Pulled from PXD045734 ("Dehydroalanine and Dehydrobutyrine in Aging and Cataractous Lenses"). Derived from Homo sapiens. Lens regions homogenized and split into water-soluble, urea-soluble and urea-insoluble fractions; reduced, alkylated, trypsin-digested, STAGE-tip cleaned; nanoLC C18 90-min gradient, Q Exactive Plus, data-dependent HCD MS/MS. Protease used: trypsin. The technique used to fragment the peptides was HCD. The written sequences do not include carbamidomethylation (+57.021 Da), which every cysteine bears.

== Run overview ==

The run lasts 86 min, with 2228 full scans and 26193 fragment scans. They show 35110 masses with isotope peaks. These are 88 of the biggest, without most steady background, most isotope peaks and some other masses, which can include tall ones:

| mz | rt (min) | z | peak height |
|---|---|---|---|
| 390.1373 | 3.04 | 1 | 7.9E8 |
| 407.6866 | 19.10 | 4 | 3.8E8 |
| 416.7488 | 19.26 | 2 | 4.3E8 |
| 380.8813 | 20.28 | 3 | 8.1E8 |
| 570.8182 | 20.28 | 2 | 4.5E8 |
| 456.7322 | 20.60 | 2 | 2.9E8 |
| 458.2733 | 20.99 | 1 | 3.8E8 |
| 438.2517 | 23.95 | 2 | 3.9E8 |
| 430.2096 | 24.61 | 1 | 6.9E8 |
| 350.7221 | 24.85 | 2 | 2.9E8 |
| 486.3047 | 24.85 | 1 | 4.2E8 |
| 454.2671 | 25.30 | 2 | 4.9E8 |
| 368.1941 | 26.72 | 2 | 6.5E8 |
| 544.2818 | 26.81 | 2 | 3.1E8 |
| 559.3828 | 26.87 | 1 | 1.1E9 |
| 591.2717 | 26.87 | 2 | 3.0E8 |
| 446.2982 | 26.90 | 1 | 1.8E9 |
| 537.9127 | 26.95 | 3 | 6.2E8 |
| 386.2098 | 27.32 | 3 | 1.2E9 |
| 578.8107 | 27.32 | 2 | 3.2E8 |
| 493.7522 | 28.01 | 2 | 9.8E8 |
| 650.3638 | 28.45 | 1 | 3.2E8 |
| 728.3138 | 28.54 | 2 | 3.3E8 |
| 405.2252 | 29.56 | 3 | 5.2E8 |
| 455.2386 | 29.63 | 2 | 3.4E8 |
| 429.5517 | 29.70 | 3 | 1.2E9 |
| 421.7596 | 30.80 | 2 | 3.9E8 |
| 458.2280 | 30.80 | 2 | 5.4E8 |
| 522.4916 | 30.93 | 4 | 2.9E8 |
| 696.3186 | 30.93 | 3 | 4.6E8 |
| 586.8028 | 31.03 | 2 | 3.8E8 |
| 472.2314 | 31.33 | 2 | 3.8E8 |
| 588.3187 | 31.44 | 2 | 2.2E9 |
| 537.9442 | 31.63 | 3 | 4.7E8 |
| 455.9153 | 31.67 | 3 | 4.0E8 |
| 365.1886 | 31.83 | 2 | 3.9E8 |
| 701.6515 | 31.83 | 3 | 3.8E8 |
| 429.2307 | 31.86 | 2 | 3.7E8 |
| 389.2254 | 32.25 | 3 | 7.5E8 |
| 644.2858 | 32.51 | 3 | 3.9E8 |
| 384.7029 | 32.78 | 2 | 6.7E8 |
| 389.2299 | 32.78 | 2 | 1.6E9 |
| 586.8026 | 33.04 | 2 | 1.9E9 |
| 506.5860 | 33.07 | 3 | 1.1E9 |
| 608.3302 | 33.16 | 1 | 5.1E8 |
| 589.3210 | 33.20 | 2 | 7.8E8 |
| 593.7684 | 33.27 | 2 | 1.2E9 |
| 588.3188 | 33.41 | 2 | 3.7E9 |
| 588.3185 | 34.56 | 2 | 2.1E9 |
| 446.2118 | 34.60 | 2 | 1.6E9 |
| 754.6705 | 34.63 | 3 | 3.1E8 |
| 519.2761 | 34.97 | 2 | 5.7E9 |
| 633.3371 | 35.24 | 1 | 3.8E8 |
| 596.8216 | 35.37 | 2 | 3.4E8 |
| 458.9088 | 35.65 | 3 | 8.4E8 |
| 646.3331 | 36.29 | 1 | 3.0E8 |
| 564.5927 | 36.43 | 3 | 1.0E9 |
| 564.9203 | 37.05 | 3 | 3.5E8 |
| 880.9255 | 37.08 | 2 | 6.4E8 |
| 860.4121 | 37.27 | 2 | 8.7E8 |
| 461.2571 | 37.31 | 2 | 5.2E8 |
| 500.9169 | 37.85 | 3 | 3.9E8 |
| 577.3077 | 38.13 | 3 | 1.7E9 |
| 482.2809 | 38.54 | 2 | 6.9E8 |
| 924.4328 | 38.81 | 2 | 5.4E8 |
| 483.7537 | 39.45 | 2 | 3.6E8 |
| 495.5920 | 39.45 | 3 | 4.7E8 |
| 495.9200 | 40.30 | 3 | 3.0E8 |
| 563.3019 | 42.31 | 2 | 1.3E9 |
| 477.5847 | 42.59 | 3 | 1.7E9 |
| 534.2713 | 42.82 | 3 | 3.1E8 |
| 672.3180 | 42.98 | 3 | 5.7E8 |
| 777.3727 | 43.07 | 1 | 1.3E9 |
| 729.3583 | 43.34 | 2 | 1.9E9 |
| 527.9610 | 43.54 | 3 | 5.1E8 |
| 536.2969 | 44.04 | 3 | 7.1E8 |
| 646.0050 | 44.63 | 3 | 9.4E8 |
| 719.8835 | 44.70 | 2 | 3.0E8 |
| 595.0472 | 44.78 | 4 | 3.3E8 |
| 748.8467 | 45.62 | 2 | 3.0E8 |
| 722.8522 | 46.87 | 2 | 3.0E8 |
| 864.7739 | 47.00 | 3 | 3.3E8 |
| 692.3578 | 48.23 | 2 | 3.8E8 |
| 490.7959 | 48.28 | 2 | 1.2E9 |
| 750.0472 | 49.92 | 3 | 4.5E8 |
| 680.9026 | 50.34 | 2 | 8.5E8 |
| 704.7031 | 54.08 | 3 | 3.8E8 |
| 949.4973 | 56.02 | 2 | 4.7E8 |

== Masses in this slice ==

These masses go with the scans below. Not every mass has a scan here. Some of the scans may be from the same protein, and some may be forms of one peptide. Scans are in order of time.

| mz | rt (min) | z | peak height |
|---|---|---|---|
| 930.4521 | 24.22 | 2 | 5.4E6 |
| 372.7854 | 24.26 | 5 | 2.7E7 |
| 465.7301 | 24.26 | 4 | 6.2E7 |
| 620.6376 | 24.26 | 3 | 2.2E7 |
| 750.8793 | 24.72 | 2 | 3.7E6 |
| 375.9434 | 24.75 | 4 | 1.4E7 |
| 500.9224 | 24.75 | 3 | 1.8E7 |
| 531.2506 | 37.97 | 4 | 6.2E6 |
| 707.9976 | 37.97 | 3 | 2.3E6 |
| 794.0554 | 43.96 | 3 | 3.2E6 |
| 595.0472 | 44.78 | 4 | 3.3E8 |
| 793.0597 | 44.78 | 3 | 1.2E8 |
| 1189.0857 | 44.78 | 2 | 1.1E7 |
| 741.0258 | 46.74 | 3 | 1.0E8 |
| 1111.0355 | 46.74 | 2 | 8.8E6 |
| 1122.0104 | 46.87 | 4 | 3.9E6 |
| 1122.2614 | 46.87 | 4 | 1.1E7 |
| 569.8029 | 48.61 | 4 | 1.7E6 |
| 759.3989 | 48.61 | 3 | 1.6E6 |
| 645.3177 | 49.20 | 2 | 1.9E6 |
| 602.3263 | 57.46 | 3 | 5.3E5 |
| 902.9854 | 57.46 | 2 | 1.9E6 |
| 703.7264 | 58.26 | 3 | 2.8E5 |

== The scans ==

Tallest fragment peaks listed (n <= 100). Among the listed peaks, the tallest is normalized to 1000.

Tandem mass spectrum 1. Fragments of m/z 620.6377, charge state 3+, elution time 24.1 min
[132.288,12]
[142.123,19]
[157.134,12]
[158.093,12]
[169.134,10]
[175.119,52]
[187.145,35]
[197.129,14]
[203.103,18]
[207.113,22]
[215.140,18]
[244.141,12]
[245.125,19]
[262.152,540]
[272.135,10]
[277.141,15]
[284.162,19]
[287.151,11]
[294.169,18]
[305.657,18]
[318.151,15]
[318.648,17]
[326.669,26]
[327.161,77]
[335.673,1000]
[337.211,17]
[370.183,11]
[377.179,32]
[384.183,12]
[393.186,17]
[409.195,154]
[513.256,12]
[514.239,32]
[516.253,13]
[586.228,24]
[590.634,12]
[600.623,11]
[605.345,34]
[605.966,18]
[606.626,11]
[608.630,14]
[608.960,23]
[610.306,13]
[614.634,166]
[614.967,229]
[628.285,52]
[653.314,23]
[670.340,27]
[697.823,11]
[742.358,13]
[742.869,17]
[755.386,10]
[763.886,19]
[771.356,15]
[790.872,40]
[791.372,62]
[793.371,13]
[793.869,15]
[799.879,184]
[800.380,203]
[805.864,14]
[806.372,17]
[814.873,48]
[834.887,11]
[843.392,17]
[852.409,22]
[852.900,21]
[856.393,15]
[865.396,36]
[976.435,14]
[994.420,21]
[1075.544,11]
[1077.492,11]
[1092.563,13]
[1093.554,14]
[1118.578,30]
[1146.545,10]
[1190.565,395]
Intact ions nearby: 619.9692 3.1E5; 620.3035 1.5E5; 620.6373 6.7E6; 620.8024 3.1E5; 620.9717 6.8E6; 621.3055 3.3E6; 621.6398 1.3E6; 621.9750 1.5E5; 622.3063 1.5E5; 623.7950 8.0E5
Best hit: LTSFRPAACAN[Deamidated]HRDSR
How sure: 99%
Other candidates: none in contention
Ions assigned:
  175.119 y1
  262.152 y2
  377.179 y3
  670.340 y5
  335.673 y5(2+)
  393.186 y6(2+)
  628.285 y11(2+)
  215.140 b2
  605.345 b5
  1075.544 b10
  1190.565 b11
  799.879 b14(2+)
  843.392 b15(2+)
  158.093 y1-NH3
  244.141 y2-H2O
  245.125 y2-NH3
  516.253 y4-NH3
  653.314 y5-NH3
  326.669 y5-H2O(2+)
  327.161 y5-NH3(2+)
  384.183 y6-H2O(2+)
  697.823 y12-NH3(2+)
  771.356 y13-NH3(2+)
  814.873 y14-NH3(2+)
  865.396 y15-NH3(2+)
  197.129 b2-H2O
  284.162 b3-H2O
  294.169 b5-H2O(2+)
  790.872 b14-H2O(2+)
  791.372 b14-NH3(2+)
  834.887 b15-NH3(2+)
  187.145 a2
  614.634 parent-H2O(3+)
  614.967 parent-NH3(3+)
  272.135 RD internal
  409.195 N[Deamidated]HR internal
  586.228 PAACAN[Deamidated] internal
  800.380 b14(2+) isotope

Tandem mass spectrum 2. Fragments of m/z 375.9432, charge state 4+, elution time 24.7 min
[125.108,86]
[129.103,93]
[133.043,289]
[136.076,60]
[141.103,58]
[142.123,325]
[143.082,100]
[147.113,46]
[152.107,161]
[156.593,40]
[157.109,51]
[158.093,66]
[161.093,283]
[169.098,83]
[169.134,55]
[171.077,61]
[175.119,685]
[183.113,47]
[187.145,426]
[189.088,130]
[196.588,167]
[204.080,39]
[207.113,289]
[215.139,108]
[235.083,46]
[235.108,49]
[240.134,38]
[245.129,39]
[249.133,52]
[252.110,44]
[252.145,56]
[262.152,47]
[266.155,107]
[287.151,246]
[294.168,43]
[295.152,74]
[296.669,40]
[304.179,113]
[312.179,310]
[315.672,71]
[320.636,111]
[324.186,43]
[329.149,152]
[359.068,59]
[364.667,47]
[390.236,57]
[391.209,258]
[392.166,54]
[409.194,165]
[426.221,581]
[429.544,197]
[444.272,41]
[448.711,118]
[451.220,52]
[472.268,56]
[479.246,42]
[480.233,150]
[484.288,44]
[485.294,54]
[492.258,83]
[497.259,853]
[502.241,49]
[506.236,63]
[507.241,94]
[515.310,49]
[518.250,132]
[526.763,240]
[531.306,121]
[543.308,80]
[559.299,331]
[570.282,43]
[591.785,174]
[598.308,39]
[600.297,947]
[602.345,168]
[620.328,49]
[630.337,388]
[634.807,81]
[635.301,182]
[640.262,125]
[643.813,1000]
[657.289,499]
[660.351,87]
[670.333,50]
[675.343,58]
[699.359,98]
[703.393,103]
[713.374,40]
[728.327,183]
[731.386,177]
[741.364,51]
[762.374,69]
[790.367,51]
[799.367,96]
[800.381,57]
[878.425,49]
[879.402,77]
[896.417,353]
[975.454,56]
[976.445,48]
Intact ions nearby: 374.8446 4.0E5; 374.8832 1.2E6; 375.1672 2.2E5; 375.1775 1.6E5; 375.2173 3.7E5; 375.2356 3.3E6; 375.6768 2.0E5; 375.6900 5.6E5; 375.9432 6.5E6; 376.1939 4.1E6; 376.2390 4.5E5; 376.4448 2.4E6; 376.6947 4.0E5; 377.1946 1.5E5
Against scan 1, this peptide measures about 359.15 Da lighter. The peaks in common include that scan's b2 and y1. Shifted by that mass, divided by the ion's charge: scan 1's y11(2+) to 448.711 (y8(2+) here).
Best hit: LTSFRPAACANHR
How sure: 99%
Other candidates: none in contention
Ions assigned:
  175.119 y1
  312.179 y2
  156.593 y2(2+)
  426.221 y3
  497.259 y4
  249.133 y4(2+)
  657.289 y5
  329.149 y5(2+)
  728.327 y6
  364.667 y6(2+)
  799.367 y7
  896.417 y8
  448.711 y8(2+)
  526.763 y9(2+)
  600.297 y10(2+)
  643.813 y11(2+)
  429.544 y11(3+)
  215.139 b2
  157.109 y1-H2O
  158.093 y1-NH3
  295.152 y2-NH3
  409.194 y3-NH3
  479.246 y4-H2O
  480.233 y4-NH3
  640.262 y5-NH3
  320.636 y5-NH3(2+)
  518.250 y9-NH3(2+)
  591.785 y10-NH3(2+)
  634.807 y11-H2O(2+)
  635.301 y11-NH3(2+)
  294.168 b5-H2O(2+)
  187.145 a2
  141.103 PA-CO internal
  143.082 AA internal
  161.093 TS-CO internal
  169.098 PA internal
  171.077 TS-H2O internal
  189.088 TS internal
  207.113 SF-CO internal
  235.108 SF internal
  240.134 PAA internal
  252.110 NH internal
  304.179 FR internal
  391.209 SFR internal
  472.268 FRPA internal
  492.258 TSFR internal
  133.043 imm(C(cam))

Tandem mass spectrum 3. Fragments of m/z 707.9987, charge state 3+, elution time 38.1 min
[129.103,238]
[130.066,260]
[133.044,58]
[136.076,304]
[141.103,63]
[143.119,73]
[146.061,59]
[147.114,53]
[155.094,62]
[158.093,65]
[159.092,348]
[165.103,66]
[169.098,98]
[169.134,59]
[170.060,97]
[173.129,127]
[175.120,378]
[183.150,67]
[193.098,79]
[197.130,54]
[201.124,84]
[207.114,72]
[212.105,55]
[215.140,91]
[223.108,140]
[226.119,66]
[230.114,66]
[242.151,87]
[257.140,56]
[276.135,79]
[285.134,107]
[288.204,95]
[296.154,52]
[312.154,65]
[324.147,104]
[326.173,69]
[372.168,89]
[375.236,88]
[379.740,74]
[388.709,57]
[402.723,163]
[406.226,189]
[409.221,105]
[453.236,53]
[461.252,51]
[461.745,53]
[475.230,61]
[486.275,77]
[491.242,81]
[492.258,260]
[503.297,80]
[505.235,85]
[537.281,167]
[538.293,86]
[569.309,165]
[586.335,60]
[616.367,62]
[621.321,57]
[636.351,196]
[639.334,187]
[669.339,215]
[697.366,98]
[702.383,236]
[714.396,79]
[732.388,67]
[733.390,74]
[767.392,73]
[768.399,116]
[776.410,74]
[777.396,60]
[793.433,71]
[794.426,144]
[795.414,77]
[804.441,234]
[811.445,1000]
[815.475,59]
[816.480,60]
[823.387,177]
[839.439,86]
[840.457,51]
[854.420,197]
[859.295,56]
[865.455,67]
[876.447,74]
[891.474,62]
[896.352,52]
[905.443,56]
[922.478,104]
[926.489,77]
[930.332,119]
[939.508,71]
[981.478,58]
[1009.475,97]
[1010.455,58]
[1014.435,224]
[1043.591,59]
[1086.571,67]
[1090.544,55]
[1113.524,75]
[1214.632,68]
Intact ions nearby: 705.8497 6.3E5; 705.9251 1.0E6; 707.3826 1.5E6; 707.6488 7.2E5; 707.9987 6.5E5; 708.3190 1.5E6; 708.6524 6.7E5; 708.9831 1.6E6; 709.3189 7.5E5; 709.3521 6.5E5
Best hit: SFHVHSGAWVCSQFPGYR
How sure: 99%
Other candidates: none in contention
Ions assigned:
  175.120 y1
  492.258 y4
  639.334 y5
  767.392 y6
  854.420 y7
  1014.435 y8
  1113.524 y9
  372.168 b3
  823.387 b8
  1009.475 b9
  505.235 b9(2+)
  158.093 y1-NH3
  475.230 y4-NH3
  207.114 a2
  981.478 a9
  133.044 imm(C(cam))
  136.076 imm(Y)
  159.092 imm(W)

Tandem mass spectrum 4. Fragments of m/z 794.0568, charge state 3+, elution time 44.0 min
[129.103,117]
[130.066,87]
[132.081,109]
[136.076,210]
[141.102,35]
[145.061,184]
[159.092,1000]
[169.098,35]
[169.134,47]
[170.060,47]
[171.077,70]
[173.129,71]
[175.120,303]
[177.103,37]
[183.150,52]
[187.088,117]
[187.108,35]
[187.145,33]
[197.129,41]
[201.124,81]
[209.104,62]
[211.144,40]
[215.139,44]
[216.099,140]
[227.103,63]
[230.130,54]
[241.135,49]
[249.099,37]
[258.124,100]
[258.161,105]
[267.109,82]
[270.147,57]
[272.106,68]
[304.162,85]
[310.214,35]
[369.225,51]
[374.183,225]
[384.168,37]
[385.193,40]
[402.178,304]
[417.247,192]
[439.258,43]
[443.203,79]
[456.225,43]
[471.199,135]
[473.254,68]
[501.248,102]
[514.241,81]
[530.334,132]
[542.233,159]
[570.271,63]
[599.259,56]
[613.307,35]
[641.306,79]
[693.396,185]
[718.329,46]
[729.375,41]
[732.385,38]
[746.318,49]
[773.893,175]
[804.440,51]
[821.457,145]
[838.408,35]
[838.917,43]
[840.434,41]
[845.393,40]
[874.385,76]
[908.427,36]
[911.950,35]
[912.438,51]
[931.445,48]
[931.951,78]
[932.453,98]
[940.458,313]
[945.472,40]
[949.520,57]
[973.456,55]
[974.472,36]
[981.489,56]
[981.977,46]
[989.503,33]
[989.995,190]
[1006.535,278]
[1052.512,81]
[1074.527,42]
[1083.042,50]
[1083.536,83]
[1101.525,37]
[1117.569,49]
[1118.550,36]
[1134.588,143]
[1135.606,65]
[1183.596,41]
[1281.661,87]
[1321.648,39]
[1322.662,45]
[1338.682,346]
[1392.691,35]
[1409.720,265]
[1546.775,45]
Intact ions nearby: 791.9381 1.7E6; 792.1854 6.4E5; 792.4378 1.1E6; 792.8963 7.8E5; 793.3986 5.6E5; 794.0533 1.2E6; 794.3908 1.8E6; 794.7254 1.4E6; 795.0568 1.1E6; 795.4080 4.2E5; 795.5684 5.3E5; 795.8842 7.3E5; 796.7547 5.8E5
Best hit: SGAWVGFEHAGFQGQQYILER
How sure: 99%
Other candidates: none in contention
Ions assigned:
  175.120 y1
  304.162 y2
  417.247 y3
  530.334 y4
  693.396 y5
  821.457 y6
  949.520 y7
  1006.535 y8
  1134.588 y9
  1281.661 y10
  1338.682 y11
  1409.720 y12
  1546.775 y13
  773.893 y13(2+)
  838.408 y14(2+)
  911.950 y15(2+)
  940.458 y16(2+)
  989.995 y17(2+)
  1083.042 y18(2+)
  1118.550 y19(2+)
  145.061 b2
  216.099 b3
  402.178 b4
  501.248 b5
  989.503 y8-NH3
  1117.569 y9-NH3
  1321.648 y11-NH3
  1392.691 y12-NH3
  931.951 y16-NH3(2+)
  981.489 y17-NH3(2+)
  1074.527 y18-NH3(2+)
  384.168 b4-H2O
  973.456 b18-H2O(2+)
  374.183 a4
  473.254 a5
  209.104 HA internal
  230.130 AW-CO internal
  249.099 EH-H2O internal
  258.124 AW internal
  267.109 EH internal
  471.199 GFEH internal
  136.076 imm(Y)
  159.092 imm(W)
  838.917 y14(2+) isotope
  932.453 y16-NH3(2+) isotope
  1083.536 y18(2+) isotope
  1322.662 y11-NH3 isotope

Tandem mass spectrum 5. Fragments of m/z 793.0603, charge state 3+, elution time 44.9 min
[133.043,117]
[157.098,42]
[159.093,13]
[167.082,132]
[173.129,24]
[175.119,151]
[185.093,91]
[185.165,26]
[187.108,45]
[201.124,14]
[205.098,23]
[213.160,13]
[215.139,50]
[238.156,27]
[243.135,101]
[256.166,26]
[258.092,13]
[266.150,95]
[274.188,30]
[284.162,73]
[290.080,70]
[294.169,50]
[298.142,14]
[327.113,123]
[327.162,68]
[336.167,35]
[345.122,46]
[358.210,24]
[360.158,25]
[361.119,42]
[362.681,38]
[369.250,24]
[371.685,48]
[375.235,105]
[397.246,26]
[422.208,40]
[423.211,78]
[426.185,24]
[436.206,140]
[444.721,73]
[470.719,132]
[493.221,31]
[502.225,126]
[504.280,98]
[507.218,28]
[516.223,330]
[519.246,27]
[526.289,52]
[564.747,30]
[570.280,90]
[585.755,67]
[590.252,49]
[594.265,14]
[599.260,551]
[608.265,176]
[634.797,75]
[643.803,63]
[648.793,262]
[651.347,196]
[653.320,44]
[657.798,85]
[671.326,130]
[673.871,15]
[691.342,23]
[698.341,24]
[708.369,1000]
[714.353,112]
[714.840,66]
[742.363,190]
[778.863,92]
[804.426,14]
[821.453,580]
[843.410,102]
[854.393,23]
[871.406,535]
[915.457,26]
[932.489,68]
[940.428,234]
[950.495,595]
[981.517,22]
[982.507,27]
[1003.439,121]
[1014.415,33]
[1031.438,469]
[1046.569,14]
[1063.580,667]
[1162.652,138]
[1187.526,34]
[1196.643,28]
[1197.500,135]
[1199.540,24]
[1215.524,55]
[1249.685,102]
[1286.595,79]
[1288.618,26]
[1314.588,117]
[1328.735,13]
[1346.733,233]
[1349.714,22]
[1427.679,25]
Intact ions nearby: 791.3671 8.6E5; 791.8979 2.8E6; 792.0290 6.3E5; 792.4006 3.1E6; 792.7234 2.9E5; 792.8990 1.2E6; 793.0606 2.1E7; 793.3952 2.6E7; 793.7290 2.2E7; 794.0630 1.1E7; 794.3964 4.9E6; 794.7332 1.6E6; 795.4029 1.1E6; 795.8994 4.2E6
Best hit: RHEFTAECPSVLELGFETVR
How sure: 99%
Other candidates: none in contention
Ions assigned:
  175.119 y1
  274.188 y2
  375.235 y3
  504.280 y4
  651.347 y5
  708.369 y6
  821.453 y7
  950.495 y8
  1063.580 y9
  1162.652 y10
  1249.685 y11
  1346.733 y12
  673.871 y12(2+)
  294.169 b2
  423.211 b3
  570.280 b4
  671.326 b5
  336.167 b5(2+)
  742.363 b6
  371.685 b6(2+)
  871.406 b7
  436.206 b7(2+)
  1031.438 b8
  516.223 b8(2+)
  564.747 b9(2+)
  1215.524 b10
  608.265 b10(2+)
  1314.588 b11
  657.798 b11(2+)
  1427.679 b12
  778.863 b13(2+)
  358.210 y3-NH3
  691.342 y6-NH3
  804.426 y7-NH3
  932.489 y8-H2O
  1328.735 y12-H2O
  653.320 b5-H2O
  327.162 b5-H2O(2+)
  362.681 b6-H2O(2+)
  1014.415 b8-NH3
  507.218 b8-H2O(2+)
  599.260 b10-H2O(2+)
  648.793 b11-H2O(2+)
  843.410 a7
  1003.439 a8
  1187.526 a10
  1286.595 a11
  157.098 PS-CO internal
  167.082 PS-H2O internal
  173.129 TV-CO internal
  185.093 PS internal
  185.165 VL-CO internal
  187.108 SV internal
  201.124 TV internal
  205.098 GF internal
  213.160 VL internal
  215.139 LE-CO internal
  243.135 LE internal
  258.092 CP internal
  266.150 PSV-H2O internal
  284.162 PSV internal
  290.080 EC internal
  327.113 CPS-H2O internal
  345.122 CPS internal
  361.119 AEC internal
  397.246 PSVL internal
  526.289 PSVLE internal
  133.043 imm(C(cam))

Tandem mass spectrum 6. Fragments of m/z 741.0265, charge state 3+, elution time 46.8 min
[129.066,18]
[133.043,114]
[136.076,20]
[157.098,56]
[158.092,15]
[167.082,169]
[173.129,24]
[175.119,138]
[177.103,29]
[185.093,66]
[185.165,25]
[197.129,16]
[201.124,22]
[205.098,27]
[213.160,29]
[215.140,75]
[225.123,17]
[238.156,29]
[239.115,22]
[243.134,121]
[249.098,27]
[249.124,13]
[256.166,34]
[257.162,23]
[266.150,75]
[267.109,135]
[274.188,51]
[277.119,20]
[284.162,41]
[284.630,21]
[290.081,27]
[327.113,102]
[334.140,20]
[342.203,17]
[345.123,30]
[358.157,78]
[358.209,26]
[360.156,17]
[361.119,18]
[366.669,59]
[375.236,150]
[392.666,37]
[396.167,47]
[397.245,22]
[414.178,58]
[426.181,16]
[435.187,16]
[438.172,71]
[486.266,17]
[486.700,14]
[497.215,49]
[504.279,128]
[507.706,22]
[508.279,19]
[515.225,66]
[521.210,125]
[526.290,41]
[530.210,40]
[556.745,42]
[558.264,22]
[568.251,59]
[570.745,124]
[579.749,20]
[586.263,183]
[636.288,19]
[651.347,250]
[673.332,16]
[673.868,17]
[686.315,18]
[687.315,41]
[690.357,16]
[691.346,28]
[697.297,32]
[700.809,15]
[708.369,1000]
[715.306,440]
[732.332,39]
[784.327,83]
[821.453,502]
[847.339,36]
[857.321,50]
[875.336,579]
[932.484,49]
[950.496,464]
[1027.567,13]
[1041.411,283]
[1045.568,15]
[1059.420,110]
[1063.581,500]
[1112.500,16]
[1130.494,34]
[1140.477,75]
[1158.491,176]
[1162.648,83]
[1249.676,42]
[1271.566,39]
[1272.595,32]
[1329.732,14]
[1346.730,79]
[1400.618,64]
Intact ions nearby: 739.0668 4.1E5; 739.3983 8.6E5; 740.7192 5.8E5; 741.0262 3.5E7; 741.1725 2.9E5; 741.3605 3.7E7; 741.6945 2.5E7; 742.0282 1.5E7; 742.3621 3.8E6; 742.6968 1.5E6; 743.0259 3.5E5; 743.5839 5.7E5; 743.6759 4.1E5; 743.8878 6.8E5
Compared with scan 5, the neutral mass is about 156.10 Da lighter. The peaks in common include scan 5's y6, y7, y8, y9, y10, y11, y12 and y12(2+). Moved by the same mass: that scan's b3 to 267.109 (b2 here), b4 to 414.178 (b3 here), b5 to 515.225 (b4 here), b6 to 586.263 (b5 here), b7 to 715.306 (b6 here).
Best hit: HEFTAECPSVLELGFETVR
How sure: 99%
Other candidates: none in contention
Ions assigned:
  175.119 y1
  274.188 y2
  375.236 y3
  504.279 y4
  651.347 y5
  708.369 y6
  821.453 y7
  950.496 y8
  1063.581 y9
  1162.648 y10
  1249.676 y11
  1346.730 y12
  673.868 y12(2+)
  267.109 b2
  414.178 b3
  515.225 b4
  586.263 b5
  715.306 b6
  358.157 b6(2+)
  875.336 b7
  438.172 b7(2+)
  486.700 b8(2+)
  1059.420 b9
  530.210 b9(2+)
  1158.491 b10
  579.749 b10(2+)
  1271.566 b11
  636.288 b11(2+)
  1400.618 b12
  700.809 b12(2+)
  158.092 y1-NH3
  257.162 y2-NH3
  358.209 y3-NH3
  486.266 y4-H2O
  690.357 y6-H2O
  691.346 y6-NH3
  932.484 y8-H2O
  1045.568 y9-H2O
  249.098 b2-H2O
  396.167 b3-H2O
  497.215 b4-H2O
  568.251 b5-H2O
  284.630 b5-H2O(2+)
  697.297 b6-H2O
  857.321 b7-H2O
  1041.411 b9-H2O
  521.210 b9-H2O(2+)
  1140.477 b10-H2O
  570.745 b10-H2O(2+)
  239.115 a2
  558.264 a5
  687.315 a6
  847.339 a7
  1130.494 a10
  157.098 PS-CO internal
  167.082 PS-H2O internal
  173.129 TV-CO internal
  177.103 GF-CO internal
  185.093 PS internal
  185.165 VL-CO internal
  201.124 TV internal
  205.098 GF internal
  213.160 VL internal
  215.140 LE-CO internal
  225.123 LE-H2O internal
  243.134 LE internal
  249.124 FT internal
  266.150 PSV-H2O internal
  277.119 EF internal
  284.162 PSV internal
  290.081 EC internal
  327.113 CPS-H2O internal
  334.140 GFE internal
  342.203 VLE internal
  345.123 CPS internal
  361.119 AEC internal
  397.245 PSVL internal
  435.187 GFET internal
  526.290 PSVLE internal
  133.043 imm(C(cam))

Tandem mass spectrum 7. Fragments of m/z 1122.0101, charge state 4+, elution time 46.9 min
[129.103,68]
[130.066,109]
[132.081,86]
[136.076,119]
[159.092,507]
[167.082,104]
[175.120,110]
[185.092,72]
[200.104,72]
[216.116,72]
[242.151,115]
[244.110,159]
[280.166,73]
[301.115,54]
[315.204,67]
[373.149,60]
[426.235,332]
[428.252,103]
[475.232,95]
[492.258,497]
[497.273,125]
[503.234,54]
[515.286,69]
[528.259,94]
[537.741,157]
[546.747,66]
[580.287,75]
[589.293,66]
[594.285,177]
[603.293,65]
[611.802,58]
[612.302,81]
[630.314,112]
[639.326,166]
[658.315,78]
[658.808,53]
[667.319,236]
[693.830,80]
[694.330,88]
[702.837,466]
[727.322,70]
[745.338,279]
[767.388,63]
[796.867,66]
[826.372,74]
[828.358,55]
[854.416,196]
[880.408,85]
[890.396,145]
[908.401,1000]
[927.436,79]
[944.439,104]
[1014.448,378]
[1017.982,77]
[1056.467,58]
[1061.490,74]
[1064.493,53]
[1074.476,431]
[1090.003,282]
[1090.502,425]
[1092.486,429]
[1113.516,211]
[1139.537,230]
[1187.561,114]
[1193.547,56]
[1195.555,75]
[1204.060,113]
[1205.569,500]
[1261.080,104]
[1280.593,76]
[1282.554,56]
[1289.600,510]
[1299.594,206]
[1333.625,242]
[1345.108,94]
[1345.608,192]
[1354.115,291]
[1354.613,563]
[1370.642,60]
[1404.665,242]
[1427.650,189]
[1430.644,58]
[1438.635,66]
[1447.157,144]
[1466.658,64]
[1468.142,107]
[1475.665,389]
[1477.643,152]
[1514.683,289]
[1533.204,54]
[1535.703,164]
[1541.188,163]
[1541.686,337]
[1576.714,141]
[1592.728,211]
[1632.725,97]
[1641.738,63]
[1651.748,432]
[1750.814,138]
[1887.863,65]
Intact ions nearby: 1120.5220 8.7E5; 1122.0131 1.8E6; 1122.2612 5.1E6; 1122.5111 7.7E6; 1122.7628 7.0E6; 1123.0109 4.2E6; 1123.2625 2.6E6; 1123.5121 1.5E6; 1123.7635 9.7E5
Compared with scan 3, the neutral mass is about 2363.04 Da heavier. Recurring here: scan 3's y1, y4, y5, y6, y7, y8 and y9.
Best hit: KGELSDDYPSLQAMGWEGNEVGSFHVHSGAWVCSQFPGYR
How sure: 99%
Other candidates: none in contention
Ions assigned:
  175.120 y1
  492.258 y4
  639.326 y5
  767.388 y6
  854.416 y7
  1014.448 y8
  1113.516 y9
  1299.594 y10
  1370.642 y11
  1427.650 y12
  1514.683 y13
  1651.748 y14
  826.372 y14(2+)
  1750.814 y15
  1887.863 y16
  944.439 y16(2+)
  1017.982 y17(2+)
  1061.490 y18(2+)
  1090.003 y19(2+)
  1139.537 y20(2+)
  1204.060 y21(2+)
  1261.080 y22(2+)
  1289.600 y23(2+)
  1354.115 y24(2+)
  1447.157 y25(2+)
  1475.665 y26(2+)
  1541.188 y27(2+)
  1576.714 y28(2+)
  428.252 b4
  515.286 b5
  630.314 b6
  745.338 b7
  908.401 b8
  503.234 b9(2+)
  1092.486 b10
  546.747 b10(2+)
  1205.569 b11
  603.293 b11(2+)
  1333.625 b12
  667.319 b12(2+)
  1404.665 b13
  702.837 b13(2+)
  1535.703 b14
  1592.728 b15
  796.867 b15(2+)
  475.232 y4-NH3
  1195.555 y21-NH3(2+)
  1280.593 y23-H2O(2+)
  1345.108 y24-H2O(2+)
  1345.608 y24-NH3(2+)
  1438.635 y25-NH3(2+)
  1466.658 y26-H2O(2+)
  497.273 b5-H2O
  612.302 b6-H2O
  727.322 b7-H2O
  890.396 b8-H2O
  1074.476 b10-H2O
  537.741 b10-H2O(2+)
  1187.561 b11-H2O
  594.285 b11-H2O(2+)
  658.315 b12-H2O(2+)
  658.808 b12-NH3(2+)
  693.830 b13-H2O(2+)
  694.330 b13-NH3(2+)
  1477.643 b27-NH3(2+)
  880.408 a8
  1064.493 a10
  167.082 PS-H2O internal
  185.092 PS internal
  200.104 QA internal
  216.116 GW-CO internal
  242.151 LQ internal
  244.110 GW internal
  301.115 EGN internal
  373.149 GWE internal
  426.235 PSLQ internal
  136.076 imm(Y)
  159.092 imm(W)
  1090.502 y19(2+) isotope
  1354.613 y24(2+) isotope
  1541.686 y27(2+) isotope

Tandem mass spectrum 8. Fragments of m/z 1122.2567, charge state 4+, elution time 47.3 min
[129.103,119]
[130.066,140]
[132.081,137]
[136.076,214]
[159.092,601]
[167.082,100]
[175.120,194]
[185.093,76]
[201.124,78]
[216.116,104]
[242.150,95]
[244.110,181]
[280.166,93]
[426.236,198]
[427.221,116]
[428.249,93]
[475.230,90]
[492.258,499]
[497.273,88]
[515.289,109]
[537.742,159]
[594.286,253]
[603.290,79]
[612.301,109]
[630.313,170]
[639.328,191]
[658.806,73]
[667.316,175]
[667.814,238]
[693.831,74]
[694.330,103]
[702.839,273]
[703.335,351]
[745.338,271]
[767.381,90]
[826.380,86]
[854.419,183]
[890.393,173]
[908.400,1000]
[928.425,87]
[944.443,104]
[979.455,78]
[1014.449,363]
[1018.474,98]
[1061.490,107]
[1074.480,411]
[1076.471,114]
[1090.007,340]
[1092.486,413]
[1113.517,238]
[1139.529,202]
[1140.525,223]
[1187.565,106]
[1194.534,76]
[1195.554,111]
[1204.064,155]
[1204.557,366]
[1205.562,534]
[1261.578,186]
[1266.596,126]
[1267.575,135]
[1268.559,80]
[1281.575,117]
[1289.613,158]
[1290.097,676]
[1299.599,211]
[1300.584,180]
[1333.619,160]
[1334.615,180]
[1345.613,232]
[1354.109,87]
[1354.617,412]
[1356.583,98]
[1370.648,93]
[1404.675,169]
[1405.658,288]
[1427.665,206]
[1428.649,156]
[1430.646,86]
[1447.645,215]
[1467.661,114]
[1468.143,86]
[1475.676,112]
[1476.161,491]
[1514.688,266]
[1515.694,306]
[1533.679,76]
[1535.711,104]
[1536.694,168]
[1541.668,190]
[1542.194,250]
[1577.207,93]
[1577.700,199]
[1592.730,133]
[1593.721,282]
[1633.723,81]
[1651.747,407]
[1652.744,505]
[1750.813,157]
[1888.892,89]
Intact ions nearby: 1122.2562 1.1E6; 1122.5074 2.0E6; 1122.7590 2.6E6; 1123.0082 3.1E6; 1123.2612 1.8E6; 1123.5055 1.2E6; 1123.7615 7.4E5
Relative to scan 7, this peptide measures about 0.99 Da heavier. Recurring here: that scan's y14, y14(2+), y15, y16(2+), y18(2+), y19(2+), y20(2+) and y21(2+). Moved by the same mass, divided by the ion's charge: that scan's y22(2+) to 1261.578, y23(2+) to 1290.097, y24(2+) to 1354.617, y25(2+) to 1447.645, y26(2+) to 1476.161.
Best hit: KGELSDDYPSLQAMGWEGN[Deamidated]EVGSFHVHSGAWVCSQFPGYR
How sure: 98%
Other candidates: none in contention
Ions assigned:
  175.120 y1
  492.258 y4
  639.328 y5
  767.381 y6
  854.419 y7
  1014.449 y8
  1113.517 y9
  1299.599 y10
  1370.648 y11
  1427.665 y12
  1514.688 y13
  1651.747 y14
  826.380 y14(2+)
  1750.813 y15
  944.443 y16(2+)
  1061.490 y18(2+)
  1090.007 y19(2+)
  1139.529 y20(2+)
  1204.064 y21(2+)
  1261.578 y22(2+)
  1290.097 y23(2+)
  1354.617 y24(2+)
  1447.645 y25(2+)
  1476.161 y26(2+)
  1541.668 y27(2+)
  1577.207 y28(2+)
  428.249 b4
  515.289 b5
  630.313 b6
  745.338 b7
  908.400 b8
  1092.486 b10
  1205.562 b11
  603.290 b11(2+)
  1333.619 b12
  667.316 b12(2+)
  1404.675 b13
  702.839 b13(2+)
  1535.711 b14
  1592.730 b15
  475.230 y4-NH3
  1281.575 y10-H2O
  1633.723 y14-H2O
  1195.554 y21-NH3(2+)
  1345.613 y24-H2O(2+)
  1467.661 y26-NH3(2+)
  497.273 b5-H2O
  612.301 b6-H2O
  890.393 b8-H2O
  1074.480 b10-H2O
  537.742 b10-H2O(2+)
  1187.565 b11-H2O
  594.286 b11-H2O(2+)
  658.806 b12-NH3(2+)
  693.831 b13-H2O(2+)
  694.330 b13-NH3(2+)
  167.082 PS-H2O internal
  185.093 PS internal
  201.124 LS internal
  216.116 GW-CO internal
  242.150 LQ internal
  244.110 GW internal
  426.236 PSLQ internal
  136.076 imm(Y)
  159.092 imm(W)
  667.814 b12(2+) isotope
  703.335 b13(2+) isotope
  1204.557 y21(2+) isotope
  1334.615 b12 isotope
  1515.694 y13 isotope
  1577.700 y28(2+) isotope
  1652.744 y14 isotope

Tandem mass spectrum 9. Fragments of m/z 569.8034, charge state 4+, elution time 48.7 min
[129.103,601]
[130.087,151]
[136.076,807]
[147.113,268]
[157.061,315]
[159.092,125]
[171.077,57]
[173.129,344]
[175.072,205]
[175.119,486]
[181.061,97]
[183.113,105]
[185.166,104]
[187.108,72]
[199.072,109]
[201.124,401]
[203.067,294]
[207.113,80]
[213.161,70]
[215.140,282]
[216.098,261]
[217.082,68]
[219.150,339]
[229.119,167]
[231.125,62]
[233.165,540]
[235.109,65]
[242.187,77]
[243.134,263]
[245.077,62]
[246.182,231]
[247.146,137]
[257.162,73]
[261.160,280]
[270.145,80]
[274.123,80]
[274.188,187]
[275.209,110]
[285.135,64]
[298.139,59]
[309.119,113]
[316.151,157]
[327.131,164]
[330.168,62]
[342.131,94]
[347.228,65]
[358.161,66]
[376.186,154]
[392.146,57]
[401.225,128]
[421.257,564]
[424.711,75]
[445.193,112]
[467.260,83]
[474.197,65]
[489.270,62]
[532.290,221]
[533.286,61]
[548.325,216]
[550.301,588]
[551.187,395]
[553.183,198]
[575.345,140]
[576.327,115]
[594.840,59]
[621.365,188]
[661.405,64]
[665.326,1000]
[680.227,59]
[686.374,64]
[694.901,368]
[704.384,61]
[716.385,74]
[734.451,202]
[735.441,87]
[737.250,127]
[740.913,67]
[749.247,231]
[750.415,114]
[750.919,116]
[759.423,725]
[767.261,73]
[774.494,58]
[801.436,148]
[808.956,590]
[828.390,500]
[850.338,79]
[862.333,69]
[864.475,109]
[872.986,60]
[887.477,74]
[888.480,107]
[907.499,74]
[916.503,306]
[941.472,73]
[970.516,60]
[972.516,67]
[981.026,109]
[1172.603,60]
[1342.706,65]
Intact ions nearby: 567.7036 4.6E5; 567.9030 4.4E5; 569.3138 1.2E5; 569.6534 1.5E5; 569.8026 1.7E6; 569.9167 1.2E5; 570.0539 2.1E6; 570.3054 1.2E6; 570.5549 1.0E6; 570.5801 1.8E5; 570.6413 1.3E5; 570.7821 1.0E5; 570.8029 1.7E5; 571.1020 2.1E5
Best hit: SDLESQVESLREELICLKK
How sure: 99%
Other candidates: none in contention
Ions assigned:
  147.113 y1
  275.209 y2
  548.325 y4
  661.405 y5
  774.494 y6
  594.840 y9(2+)
  694.901 y11(2+)
  759.423 y12(2+)
  808.956 y13(2+)
  872.986 y14(2+)
  916.503 y15(2+)
  981.026 y16(2+)
  203.067 b2
  316.151 b3
  445.193 b4
  129.103 y1-H2O
  130.087 y1-NH3
  750.415 y12-H2O(2+)
  864.475 y14-NH3(2+)
  907.499 y15-H2O(2+)
  972.516 y16-NH3(2+)
  298.139 b3-H2O
  175.072 a2
  330.168 LES internal
  358.161 DLE internal
  750.919 y12-H2O(2+) isotope

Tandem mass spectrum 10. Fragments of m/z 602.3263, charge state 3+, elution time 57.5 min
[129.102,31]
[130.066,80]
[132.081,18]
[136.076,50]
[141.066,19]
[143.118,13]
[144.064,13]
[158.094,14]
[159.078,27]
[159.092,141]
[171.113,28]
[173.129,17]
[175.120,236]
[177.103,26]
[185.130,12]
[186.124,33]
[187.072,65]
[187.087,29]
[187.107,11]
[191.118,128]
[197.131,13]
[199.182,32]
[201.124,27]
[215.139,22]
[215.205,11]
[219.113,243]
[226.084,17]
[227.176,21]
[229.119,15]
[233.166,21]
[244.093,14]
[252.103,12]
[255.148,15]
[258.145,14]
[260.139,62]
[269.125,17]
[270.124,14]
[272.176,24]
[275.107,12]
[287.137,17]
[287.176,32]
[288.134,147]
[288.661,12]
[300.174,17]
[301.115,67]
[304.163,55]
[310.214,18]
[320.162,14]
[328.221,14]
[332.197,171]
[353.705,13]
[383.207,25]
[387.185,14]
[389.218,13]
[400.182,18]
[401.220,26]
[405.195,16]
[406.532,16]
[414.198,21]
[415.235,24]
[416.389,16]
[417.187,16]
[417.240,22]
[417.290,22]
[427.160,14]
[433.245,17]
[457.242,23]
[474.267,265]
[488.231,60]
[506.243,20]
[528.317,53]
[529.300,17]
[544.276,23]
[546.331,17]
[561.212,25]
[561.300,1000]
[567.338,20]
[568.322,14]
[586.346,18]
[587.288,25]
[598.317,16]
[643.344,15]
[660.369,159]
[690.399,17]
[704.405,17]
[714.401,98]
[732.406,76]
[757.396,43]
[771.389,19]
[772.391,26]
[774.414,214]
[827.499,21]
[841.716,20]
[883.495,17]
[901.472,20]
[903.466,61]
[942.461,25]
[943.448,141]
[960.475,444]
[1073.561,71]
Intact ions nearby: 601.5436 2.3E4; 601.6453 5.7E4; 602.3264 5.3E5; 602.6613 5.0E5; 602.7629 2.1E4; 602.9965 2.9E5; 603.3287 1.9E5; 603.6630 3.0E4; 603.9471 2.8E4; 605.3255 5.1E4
Best hit: FALITWIGENVSGLQ[Deamidated]R
How sure: 98%
Other candidates: none in contention
Ions assigned:
  175.120 y1
  304.163 y2
  474.267 y4
  561.300 y5
  660.369 y6
  774.414 y7
  960.475 y9
  1073.561 y10
  219.113 b2
  332.197 b3
  546.331 b5
  732.406 b6
  158.094 y1-NH3
  287.137 y2-NH3
  457.242 y4-NH3
  544.276 y5-NH3
  643.344 y6-NH3
  942.461 y9-H2O
  943.448 y9-NH3
  528.317 b5-H2O
  714.401 b6-H2O
  191.118 a2
  143.118 IG-CO internal
  159.078 GE-CO internal
  171.113 IG internal
  185.130 AL internal
  187.072 GE internal
  187.107 VS internal
  197.131 IT-H2O internal
  199.182 LI-CO internal
  215.139 IT internal
  226.084 EN-H2O internal
  227.176 LI internal
  244.093 EN internal
  258.145 SGL internal
  260.139 TW-CO internal
  270.124 TW-H2O internal
  272.176 WI-CO internal
  288.134 TW internal
  300.174 WI internal
  301.115 GEN internal
  310.214 LIT-H2O internal
  328.221 LIT internal
  383.207 ITW-H2O internal
  400.182 GENV internal
  401.220 ITW internal
  414.198 IGEN internal
  159.092 imm(W)

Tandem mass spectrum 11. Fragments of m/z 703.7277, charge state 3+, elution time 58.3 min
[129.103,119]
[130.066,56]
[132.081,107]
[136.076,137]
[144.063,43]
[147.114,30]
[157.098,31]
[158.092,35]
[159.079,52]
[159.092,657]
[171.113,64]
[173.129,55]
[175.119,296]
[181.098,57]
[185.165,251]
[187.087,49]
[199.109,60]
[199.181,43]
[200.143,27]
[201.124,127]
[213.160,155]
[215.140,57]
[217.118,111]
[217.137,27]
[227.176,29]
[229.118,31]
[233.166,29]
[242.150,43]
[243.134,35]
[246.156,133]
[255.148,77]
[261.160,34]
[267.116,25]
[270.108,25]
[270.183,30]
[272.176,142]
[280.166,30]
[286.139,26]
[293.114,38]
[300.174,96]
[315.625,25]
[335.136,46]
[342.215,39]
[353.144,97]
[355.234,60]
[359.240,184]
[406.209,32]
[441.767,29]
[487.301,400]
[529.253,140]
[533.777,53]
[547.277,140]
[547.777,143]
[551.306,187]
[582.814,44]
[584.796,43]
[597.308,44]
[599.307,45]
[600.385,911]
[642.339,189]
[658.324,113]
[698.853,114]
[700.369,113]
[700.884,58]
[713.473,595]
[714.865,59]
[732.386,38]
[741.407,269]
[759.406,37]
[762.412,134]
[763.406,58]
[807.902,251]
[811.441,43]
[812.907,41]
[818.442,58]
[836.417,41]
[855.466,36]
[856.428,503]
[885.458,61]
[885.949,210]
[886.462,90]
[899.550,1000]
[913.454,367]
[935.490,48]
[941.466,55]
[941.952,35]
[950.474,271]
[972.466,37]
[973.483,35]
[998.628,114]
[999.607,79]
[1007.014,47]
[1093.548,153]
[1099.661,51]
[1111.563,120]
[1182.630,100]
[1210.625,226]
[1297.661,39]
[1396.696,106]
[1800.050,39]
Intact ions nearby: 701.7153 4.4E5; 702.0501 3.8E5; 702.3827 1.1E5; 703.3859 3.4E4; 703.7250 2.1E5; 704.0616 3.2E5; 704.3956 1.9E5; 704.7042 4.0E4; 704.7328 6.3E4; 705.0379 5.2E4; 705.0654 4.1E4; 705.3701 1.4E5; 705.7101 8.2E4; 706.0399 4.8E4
Best hit: AWRDIVDGPTVWLLQLAR
How sure: 99%
Other candidates: none in contention
Ions assigned:
  175.119 y1
  246.156 y2
  359.240 y3
  487.301 y4
  600.385 y5
  713.473 y6
  899.550 y7
  998.628 y8
  1099.661 y9
  529.253 b4
  642.339 b5
  741.407 b6
  856.428 b7
  913.454 b8
  1111.563 b10
  1210.625 b11
  1396.696 b12
  698.853 b12(2+)
  158.092 y1-NH3
  342.215 y3-NH3
  441.767 y7-NH3(2+)
  1093.548 b10-H2O
  547.277 b10-H2O(2+)
  547.777 b10-NH3(2+)
  597.308 b11-NH3(2+)
  885.458 a8
  1182.630 a11
  171.113 PT-CO internal
  173.129 TV-CO internal
  181.098 PT-H2O internal
  185.165 IV-CO internal
  199.109 PT internal
  199.181 LL-CO internal
  201.124 TV internal
  213.160 IV internal
  227.176 LL internal
  229.118 DI internal
  242.150 LQ internal
  270.108 DGP internal
  272.176 WL-CO internal
  300.174 WL internal
  355.234 LLQ internal
  159.092 imm(W)

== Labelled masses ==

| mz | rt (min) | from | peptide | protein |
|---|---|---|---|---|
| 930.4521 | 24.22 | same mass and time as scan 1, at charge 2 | LTSFRPAACAN[Deamidated]HRDSR | CRYBA4 |
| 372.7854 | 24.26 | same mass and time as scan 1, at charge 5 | LTSFRPAACAN[Deamidated]HRDSR | CRYBA4 |
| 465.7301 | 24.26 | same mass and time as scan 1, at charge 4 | LTSFRPAACAN[Deamidated]HRDSR | CRYBA4 |
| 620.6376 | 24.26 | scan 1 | LTSFRPAACAN[Deamidated]HRDSR | CRYBA4 |
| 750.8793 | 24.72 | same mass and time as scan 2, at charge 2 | LTSFRPAACANHR | CRYBA4 |
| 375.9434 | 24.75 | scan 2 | LTSFRPAACANHR | CRYBA4 |
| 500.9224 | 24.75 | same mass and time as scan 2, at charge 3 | LTSFRPAACANHR | CRYBA4 |
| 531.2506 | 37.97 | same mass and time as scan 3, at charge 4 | SFHVHSGAWVCSQFPGYR | CRYBA4 |
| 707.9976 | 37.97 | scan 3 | SFHVHSGAWVCSQFPGYR | CRYBA4 |
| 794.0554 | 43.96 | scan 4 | SGAWVGFEHAGFQGQQYILER | CRYBA4 |
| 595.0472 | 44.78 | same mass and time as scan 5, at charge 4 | RHEFTAECPSVLELGFETVR | CRYBA4 |
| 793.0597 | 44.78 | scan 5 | RHEFTAECPSVLELGFETVR | CRYBA4 |
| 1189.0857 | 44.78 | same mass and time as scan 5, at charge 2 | RHEFTAECPSVLELGFETVR | CRYBA4 |
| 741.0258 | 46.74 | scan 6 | HEFTAECPSVLELGFETVR | CRYBA4 |
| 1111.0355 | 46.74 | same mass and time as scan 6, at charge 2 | HEFTAECPSVLELGFETVR | CRYBA4 |
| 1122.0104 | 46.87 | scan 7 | KGELSDDYPSLQAMGWEGNEVGSFHVHSGAWVCSQFPGYR | CRYBA4 |
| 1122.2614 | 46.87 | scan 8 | KGELSDDYPSLQAMGWEGN[Deamidated]EVGSFHVHSGAWVCSQFPGYR | CRYBA4 |
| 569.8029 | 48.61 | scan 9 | SDLESQVESLREELICLKK | KRT34 (or a close relative), a contaminant |
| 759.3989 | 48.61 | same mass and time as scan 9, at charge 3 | SDLESQVESLREELICLKK | KRT34 (or a close relative), a contaminant |
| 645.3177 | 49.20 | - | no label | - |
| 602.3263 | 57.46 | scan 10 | FALITWIGENVSGLQ[Deamidated]R | COTL1 |
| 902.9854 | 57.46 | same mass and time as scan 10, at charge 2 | FALITWIGENVSGLQ[Deamidated]R | COTL1 |
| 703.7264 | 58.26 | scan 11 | AWRDIVDGPTVWLLQLAR | FBXO17 |

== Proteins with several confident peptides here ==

- Scans 1, 2, 3, 4, 5, 6, 7 and 8: 7 peptides of Beta-crystallin A4 (CRYBA4, P53673). These scans cover residues 26-45, 51-71, 91-106 and 119-158 of its 196 residues.